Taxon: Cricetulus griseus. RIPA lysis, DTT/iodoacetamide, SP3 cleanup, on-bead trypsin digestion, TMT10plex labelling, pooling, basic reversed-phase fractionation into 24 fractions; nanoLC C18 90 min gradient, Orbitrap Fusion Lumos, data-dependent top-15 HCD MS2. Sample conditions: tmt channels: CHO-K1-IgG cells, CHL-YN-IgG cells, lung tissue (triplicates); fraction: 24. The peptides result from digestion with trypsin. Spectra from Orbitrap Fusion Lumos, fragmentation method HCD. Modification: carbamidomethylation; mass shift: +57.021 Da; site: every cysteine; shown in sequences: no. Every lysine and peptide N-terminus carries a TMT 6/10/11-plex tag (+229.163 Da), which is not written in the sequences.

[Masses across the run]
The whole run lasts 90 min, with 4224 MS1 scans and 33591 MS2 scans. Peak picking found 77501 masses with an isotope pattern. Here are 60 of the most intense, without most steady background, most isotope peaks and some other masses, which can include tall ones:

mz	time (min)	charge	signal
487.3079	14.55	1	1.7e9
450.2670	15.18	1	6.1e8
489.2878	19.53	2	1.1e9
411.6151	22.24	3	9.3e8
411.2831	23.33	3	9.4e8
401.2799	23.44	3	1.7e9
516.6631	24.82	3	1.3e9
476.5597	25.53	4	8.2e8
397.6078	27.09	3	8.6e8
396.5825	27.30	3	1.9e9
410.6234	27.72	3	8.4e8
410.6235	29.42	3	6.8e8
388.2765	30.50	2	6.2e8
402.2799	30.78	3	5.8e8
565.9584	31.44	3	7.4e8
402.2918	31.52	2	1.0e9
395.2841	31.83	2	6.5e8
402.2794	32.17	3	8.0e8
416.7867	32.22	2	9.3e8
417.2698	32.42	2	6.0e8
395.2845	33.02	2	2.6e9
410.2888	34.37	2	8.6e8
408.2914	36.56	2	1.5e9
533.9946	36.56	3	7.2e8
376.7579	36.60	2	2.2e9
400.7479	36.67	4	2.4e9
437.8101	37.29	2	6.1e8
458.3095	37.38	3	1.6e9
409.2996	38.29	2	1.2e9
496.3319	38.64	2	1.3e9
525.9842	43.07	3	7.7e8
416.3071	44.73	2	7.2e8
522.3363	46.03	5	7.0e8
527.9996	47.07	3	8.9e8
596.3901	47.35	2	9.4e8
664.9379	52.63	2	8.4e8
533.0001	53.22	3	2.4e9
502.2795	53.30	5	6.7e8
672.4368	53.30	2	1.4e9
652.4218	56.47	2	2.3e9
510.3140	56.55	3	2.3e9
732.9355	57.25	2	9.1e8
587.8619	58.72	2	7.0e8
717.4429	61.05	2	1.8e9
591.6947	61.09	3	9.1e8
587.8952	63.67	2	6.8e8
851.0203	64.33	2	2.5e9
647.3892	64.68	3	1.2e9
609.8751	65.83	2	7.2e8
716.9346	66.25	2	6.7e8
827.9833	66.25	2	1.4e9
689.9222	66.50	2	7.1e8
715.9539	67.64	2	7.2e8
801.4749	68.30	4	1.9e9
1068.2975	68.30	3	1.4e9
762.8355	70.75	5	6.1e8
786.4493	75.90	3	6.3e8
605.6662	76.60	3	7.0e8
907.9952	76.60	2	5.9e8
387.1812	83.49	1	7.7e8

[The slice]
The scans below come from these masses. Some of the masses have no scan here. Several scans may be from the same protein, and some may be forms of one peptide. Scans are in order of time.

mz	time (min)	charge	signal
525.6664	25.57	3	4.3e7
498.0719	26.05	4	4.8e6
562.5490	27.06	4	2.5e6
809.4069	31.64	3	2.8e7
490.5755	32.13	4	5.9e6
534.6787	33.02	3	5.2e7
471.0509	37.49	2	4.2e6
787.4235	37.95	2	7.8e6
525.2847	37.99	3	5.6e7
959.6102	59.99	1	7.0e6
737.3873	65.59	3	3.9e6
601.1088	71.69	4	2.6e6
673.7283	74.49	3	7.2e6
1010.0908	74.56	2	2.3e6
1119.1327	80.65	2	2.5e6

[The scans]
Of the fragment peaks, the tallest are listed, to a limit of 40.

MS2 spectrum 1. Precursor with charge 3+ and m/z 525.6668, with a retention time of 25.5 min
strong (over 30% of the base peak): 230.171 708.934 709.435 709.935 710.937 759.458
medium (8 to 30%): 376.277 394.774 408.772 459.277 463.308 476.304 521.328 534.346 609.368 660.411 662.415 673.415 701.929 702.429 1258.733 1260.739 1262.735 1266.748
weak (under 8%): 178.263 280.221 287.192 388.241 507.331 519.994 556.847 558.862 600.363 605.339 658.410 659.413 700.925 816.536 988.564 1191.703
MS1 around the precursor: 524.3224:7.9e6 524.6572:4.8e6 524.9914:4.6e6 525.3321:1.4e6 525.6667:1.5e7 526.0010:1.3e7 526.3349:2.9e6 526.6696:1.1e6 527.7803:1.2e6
Call: GTAKPQASK, probability 99%
Source protein: Nucleolar and coiled-body phosphoprotein 1 isoform X1 (Nolc1, G3HXV5)
Matched peaks: 230.171 (intact tag); 287.192 (b1); 376.277 (y1); 388.241 (b2); 408.772 (b4++); 459.277 (b3); 463.308 (y2); 519.994 (precursor-NH3+++); 521.328 (b6++); 534.346 (y3); 556.847 (b7++); 558.862 (y6++); 600.363 (b8++); 759.458 (y5); 816.536 (b4)

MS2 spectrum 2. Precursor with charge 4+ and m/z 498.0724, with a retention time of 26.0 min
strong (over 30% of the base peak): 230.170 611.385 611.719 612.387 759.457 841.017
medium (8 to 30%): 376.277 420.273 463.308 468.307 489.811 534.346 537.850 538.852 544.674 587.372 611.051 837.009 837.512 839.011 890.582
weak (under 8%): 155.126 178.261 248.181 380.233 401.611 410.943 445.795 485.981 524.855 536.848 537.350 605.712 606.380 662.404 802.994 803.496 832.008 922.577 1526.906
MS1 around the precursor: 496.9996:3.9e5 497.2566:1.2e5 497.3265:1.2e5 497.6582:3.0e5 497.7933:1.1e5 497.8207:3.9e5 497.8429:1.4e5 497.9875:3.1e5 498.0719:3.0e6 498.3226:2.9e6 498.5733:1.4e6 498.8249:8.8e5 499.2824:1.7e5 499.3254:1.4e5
Compared with scan 1, this peptide measures about 414.28 Da heavier. Recurring here: scan 1's y1, y2, y3 and y5.
Call: GKGTAKPQASK, probability 99%
Source protein: Nucleolar and coiled-body phosphoprotein 1 isoform X1 (Nolc1, G3HXV5)
Matched peaks: 230.170 (intact tag); 376.277 (y1); 380.233 (y5++); 410.943 (b6+++); 463.308 (y2); 485.981 (b8+++); 534.346 (y3); 662.404 (y4); 759.457 (y5)

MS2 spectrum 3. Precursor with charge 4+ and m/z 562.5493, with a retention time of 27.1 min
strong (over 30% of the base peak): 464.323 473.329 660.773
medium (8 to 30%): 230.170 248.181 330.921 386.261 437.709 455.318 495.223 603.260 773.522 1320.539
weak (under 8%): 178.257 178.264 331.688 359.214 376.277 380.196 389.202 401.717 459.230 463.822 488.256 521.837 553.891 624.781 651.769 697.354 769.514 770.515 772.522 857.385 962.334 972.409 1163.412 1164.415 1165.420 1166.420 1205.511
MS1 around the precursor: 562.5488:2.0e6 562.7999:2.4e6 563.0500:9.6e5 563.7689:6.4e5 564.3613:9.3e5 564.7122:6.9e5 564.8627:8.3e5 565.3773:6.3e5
Call: EERDDDTDDPKPK, probability 99%
Source protein: Cell division cycle and apoptosis regulator protein 1 (Ccar1, A0A8C2MN40)
Matched peaks: 230.170 (intact tag); 359.214 (b1); 376.277 (y1); 380.196 (b4++); 437.709 (b5++); 455.318 (y2-H2O); 464.323 (y4++); 473.329 (y2); 488.256 (b2); 495.223 (b6++); 521.837 (y5++); 603.260 (b8++); 651.769 (b9-H2O++); 660.773 (b9++); 857.385 (b5-NH3); 972.409 (b6-NH3); 1205.511 (b8); 1320.539 (b9)

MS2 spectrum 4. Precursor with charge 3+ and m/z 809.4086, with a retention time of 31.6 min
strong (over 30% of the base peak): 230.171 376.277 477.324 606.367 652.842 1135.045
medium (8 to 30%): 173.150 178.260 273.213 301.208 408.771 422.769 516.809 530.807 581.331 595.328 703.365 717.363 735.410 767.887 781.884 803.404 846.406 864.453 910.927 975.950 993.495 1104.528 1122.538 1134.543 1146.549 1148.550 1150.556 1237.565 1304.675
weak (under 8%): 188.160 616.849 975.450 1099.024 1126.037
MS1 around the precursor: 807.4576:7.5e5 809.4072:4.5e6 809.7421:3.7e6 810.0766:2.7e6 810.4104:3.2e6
Call: AGKESEEDEEEEETK, probability 99%
Source protein: Nucleolar and coiled-body phosphoprotein 1 isoform X1 (Nolc1, G3HXV5)
Matched peaks: 230.171 (intact tag); 273.213 (a1); 301.208 (b1); 376.277 (y1); 422.769 (b4++); 477.324 (y2); 530.807 (b6++); 595.328 (b7++); 606.367 (y3); 652.842 (b8++); 717.363 (b9++); 735.410 (y4); 781.884 (b10++); 803.404 (precursor-H2O+++); 846.406 (b11++); 864.453 (y5); 910.927 (b12++); 975.450 (b13++); 975.950 (b13++ 13C); 993.495 (y6); 1104.528 (y7-H2O); 1122.538 (y7); 1237.565 (y8); 1304.675 (b8)

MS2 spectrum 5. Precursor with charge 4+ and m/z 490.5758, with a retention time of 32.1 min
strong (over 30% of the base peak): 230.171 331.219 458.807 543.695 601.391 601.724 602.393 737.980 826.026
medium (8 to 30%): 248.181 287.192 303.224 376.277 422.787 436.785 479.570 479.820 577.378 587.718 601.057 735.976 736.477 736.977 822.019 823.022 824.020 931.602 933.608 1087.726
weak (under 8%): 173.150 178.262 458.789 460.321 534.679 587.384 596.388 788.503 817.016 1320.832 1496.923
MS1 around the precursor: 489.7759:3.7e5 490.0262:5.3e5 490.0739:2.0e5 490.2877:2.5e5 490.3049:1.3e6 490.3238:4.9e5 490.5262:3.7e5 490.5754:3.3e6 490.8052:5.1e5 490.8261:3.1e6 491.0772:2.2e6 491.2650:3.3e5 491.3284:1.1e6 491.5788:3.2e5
Call: TPSKPASVKK, probability 90%
Source protein: Nucleolar and coiled-body phosphoprotein 1 isoform X1 (Nolc1, G3HXV5)
Matched peaks: 230.171 (intact tag); 303.224 (a1); 331.219 (b1); 376.277 (y1); 436.785 (b4++); 460.321 (y4++); 543.695 (y9+++); 1087.726 (y6)

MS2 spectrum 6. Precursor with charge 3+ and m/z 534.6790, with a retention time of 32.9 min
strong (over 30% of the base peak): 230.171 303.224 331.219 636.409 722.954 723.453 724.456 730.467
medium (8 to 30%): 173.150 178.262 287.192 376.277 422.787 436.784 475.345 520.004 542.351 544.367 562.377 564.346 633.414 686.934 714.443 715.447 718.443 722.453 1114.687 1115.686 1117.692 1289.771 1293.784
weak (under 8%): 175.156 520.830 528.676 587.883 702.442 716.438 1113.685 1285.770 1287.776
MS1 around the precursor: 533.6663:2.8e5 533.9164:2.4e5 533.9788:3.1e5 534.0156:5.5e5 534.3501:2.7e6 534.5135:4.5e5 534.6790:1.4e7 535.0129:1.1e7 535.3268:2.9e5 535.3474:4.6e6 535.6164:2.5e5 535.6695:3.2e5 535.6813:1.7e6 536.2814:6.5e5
Compared with scan 5, the neutral mass is about 357.26 Da lighter. Shared peaks include that scan's b1, b4++ and y1. Moved by the same mass: that scan's y6 to 730.467 (y5 here).
Call: TPSKPASVK, probability 99%
Source protein: Nucleolar and coiled-body phosphoprotein 1 isoform X1 (Nolc1, G3HXV5)
Matched peaks: 230.171 (intact tag); 303.224 (a1); 331.219 (b1); 376.277 (y1); 436.784 (b4++); 475.345 (y2); 520.830 (b6++); 528.676 (precursor-H2O+++); 542.351 (int(PSK)); 544.367 (y6++); 562.377 (y3); 564.346 (b7++); 587.883 (y7++); 633.414 (y4); 636.409 (y8++); 730.467 (y5)

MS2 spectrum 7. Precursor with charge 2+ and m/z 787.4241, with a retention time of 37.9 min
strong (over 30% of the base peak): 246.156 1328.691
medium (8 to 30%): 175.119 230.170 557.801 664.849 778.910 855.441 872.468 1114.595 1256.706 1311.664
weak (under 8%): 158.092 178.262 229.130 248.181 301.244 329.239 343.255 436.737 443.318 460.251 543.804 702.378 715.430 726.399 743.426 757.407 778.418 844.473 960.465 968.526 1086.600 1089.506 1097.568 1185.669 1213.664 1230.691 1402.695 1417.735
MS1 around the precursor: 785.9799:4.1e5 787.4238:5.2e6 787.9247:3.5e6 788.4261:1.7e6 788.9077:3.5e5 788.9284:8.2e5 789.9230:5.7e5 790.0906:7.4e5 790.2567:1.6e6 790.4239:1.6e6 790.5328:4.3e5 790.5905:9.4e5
Call: VREEEIEVDAR, probability 99%
Source protein: Nucleolar and coiled-body phosphoprotein 1 isoform X1 (Nolc1, G3HXV5)
Matched peaks: 158.092 (y1-NH3); 175.119 (y1); 229.130 (y2-NH3); 230.170 (intact tag); 246.156 (y2); 301.244 (a1); 329.239 (b1); 436.737 (b5++); 460.251 (y4); 557.801 (b7++); 664.849 (b9++); 702.378 (y6); 715.430 (a4); 726.399 (b4-NH3); 743.426 (b4); 778.418 (precursor-H2O++); 778.910 (precursor-NH3++); 844.473 (a5); 855.441 (b5-NH3); 872.468 (b5); 960.465 (y8); 968.526 (b6-NH3); 1086.600 (a7); 1089.506 (y9); 1097.568 (b7-NH3); 1114.595 (b7); 1185.669 (a8); 1213.664 (b8); 1311.664 (b9-NH3); 1328.691 (b9)

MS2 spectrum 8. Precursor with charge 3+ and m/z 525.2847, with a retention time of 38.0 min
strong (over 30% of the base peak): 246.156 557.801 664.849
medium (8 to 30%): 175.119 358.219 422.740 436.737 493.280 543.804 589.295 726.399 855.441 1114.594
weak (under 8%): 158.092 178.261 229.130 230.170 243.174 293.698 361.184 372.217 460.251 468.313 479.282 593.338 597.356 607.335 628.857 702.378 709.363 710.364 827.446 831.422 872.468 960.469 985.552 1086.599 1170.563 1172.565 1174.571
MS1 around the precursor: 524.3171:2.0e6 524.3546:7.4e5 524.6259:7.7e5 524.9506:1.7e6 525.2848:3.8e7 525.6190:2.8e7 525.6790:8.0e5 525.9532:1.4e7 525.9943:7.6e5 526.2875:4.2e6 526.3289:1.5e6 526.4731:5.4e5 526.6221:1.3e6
The same neutral mass as scan 7, in a different charge state and at about the same time. Shared peaks include that scan's b7, b7++, b9++, y1, y2, y4, y6 and y8.
Call: VREEEIEVDAR, probability 99%
Source protein: Nucleolar and coiled-body phosphoprotein 1 isoform X1 (Nolc1, G3HXV5)
Matched peaks: 158.092 (y1-NH3); 175.119 (y1); 229.130 (y2-NH3); 230.170 (intact tag); 243.174 (b2++); 246.156 (y2); 361.184 (y3); 372.217 (b4++); 436.737 (b5++); 460.251 (y4); 468.313 (b2-NH3); 493.280 (b6++); 557.801 (b7++); 589.295 (y5); 597.356 (b3-NH3); 607.335 (b8++); 664.849 (b9++); 702.378 (y6); 726.399 (b4-NH3); 831.422 (y7); 855.441 (b5-NH3); 872.468 (b5); 960.469 (y8); 985.552 (b6); 1086.599 (a7); 1114.594 (b7)

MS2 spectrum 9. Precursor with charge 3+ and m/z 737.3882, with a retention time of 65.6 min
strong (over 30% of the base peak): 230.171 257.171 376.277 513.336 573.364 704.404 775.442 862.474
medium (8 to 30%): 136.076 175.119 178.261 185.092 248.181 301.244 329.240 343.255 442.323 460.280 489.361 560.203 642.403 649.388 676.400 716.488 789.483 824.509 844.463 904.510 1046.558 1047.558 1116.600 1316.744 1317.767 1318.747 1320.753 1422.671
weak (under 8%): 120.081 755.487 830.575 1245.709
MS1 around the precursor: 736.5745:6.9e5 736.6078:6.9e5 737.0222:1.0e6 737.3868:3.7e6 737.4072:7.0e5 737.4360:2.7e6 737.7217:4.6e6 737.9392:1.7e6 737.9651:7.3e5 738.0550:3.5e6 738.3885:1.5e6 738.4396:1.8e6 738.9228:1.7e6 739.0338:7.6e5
Call: VMLMASPSMEDLYHK, probability 99%
Source protein: Cell division cycle and apoptosis regulator protein 1 (Ccar1, A0A8C2MN40)
Matched peaks: 136.076 (Imm-Y); 185.092 (int(SP)); 230.171 (intact tag); 257.171 (y2++); 301.244 (a1); 329.240 (b1); 376.277 (y1); 460.280 (b2); 513.336 (y2); 560.203 (int(PSMED)); 573.364 (b3); 676.400 (y3); 704.404 (b4); 775.442 (b5); 789.483 (y4); 844.463 (b6-H2O); 862.474 (b6); 904.510 (y5); 1046.558 (b8); 1047.558 (b8 13C)

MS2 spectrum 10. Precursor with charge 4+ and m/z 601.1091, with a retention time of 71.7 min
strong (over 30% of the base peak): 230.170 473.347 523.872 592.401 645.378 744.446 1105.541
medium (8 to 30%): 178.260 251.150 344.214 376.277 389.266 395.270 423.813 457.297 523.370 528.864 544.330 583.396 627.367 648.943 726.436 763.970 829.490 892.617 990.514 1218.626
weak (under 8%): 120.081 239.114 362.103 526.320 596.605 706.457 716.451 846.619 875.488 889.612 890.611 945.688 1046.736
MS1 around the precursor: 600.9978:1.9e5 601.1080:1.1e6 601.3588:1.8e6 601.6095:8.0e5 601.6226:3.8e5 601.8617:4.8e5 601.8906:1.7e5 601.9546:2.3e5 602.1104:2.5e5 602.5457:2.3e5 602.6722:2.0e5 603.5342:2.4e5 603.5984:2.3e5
Call: NLSTVMDDIHTVLKK, probability 99%
Source protein: Cell division cycle and apoptosis regulator protein 1 (Ccar1, A0A8C2MN40)
Matched peaks: 230.170 (intact tag); 239.114 (int(HT)); 251.150 (int(IH)); 344.214 (b1); 362.103 (int(MDD)); 376.277 (y1); 395.270 (y6+++); 423.813 (y3++); 457.297 (b2); 473.347 (y4++); 523.872 (y5++); 526.320 (b3-H2O); 544.330 (b3); 583.396 (y6-H2O++); 592.401 (y6++); 596.605 (precursor-H2O++++); 627.367 (b4-H2O); 645.378 (b4); 648.943 (y7++); 706.457 (y8++); 716.451 (a5); 726.436 (b5-H2O); 744.446 (b5); 763.970 (y9++); 829.490 (y10++); 846.619 (y3); 875.488 (b6); 945.688 (y4); 990.514 (b7); 1046.736 (y5); 1105.541 (b8); 1218.626 (b9)

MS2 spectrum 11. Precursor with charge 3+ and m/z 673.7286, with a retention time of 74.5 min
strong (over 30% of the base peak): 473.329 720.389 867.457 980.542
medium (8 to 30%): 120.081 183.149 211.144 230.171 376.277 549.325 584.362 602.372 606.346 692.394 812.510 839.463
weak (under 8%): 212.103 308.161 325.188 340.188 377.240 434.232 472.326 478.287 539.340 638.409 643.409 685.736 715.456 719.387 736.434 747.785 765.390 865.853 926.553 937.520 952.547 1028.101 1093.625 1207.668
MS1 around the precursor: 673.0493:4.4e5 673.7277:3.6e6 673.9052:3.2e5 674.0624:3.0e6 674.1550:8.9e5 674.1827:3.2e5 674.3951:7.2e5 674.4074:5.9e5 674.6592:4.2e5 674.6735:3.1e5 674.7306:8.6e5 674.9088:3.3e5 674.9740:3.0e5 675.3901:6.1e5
Call: FTAGNFLINPLEPK, probability 99%
Source protein: non-specific serine/threonine protein kinase (Srpk1, A0A9J7F0Y2)
Matched peaks: 120.081 (Imm-F); 183.149 (int(PL-CO)); 211.144 (int(PL)); 212.103 (int(NP)); 230.171 (intact tag); 325.188 (int(INP)); 340.188 (int(PLE)); 376.277 (y1); 377.240 (b1); 473.329 (y2); 478.287 (b2); 549.325 (b3); 584.362 (y3-H2O); 602.372 (y3); 606.346 (b4); 692.394 (a5); 715.456 (y4); 720.389 (b5); 812.510 (y5); 839.463 (a6); 867.457 (b6); 926.553 (y6); 952.547 (a7); 980.542 (b7); 1093.625 (b8); 1207.668 (b9)

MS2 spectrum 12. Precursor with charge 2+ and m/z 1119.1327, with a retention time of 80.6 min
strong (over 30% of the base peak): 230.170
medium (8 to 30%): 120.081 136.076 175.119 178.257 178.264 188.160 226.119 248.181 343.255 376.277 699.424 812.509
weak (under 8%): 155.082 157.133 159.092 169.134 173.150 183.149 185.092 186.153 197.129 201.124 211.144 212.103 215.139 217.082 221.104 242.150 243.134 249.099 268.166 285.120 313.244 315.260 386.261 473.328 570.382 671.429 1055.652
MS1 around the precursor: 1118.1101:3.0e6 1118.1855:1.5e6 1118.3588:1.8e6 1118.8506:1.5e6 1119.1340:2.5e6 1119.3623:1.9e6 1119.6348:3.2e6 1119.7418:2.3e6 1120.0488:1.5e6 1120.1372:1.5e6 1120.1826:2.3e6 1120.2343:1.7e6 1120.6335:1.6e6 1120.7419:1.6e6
Call: IINELPQFFPLGLIQHE, probability 90%
Source protein: Replication protein A 14 kDa subunit (Rpa3, G3HJH9)
Matched peaks: 120.081 (Imm-F); 230.170 (intact tag); 268.166 (int(PLG)); 285.120 (y2); 315.260 (a1); 343.255 (b1); 570.382 (b3); 671.429 (a4); 699.424 (b4); 812.509 (b5)

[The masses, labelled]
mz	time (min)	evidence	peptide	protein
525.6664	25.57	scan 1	GTAKPQASK	Nolc1
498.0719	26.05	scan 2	GKGTAKPQASK	Nolc1
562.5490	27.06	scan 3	EERDDDTDDPKPK	Ccar1
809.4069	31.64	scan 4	AGKESEEDEEEEETK	Nolc1
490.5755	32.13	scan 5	TPSKPASVKK	Nolc1
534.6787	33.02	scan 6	TPSKPASVK	Nolc1
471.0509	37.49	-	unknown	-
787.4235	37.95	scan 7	VREEEIEVDAR	Nolc1
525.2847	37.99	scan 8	VREEEIEVDAR	Nolc1
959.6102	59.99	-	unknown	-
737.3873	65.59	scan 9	VMLMASPSMEDLYHK	Ccar1
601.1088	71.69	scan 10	NLSTVMDDIHTVLKK	Ccar1
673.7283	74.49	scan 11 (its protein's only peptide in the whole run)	FTAGNFLINPLEPK	Srpk1 (rests on one peptide)
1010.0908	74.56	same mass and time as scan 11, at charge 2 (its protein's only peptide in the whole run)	FTAGNFLINPLEPK	Srpk1 (rests on one peptide)
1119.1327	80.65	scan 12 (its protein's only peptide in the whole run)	IINELPQFFPLGLIQHE	Rpa3 (rests on one peptide)

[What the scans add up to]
- Scans 1, 2, 4, 5, 6, 7 and 8: 6 peptides of Nucleolar and coiled-body phosphoprotein 1 isoform X1 (Nolc1, G3HXV5). These scans cover residues 509-518, 540-550, 562-576 and 628-638 of its 699 residues.
- Scans 3, 9 and 10: 3 peptides of Cell division cycle and apoptosis regulator protein 1 (Ccar1, A0A8C2MN40). These scans cover residues 449-463, 816-828 and 1117-1131 of its 1150 residues.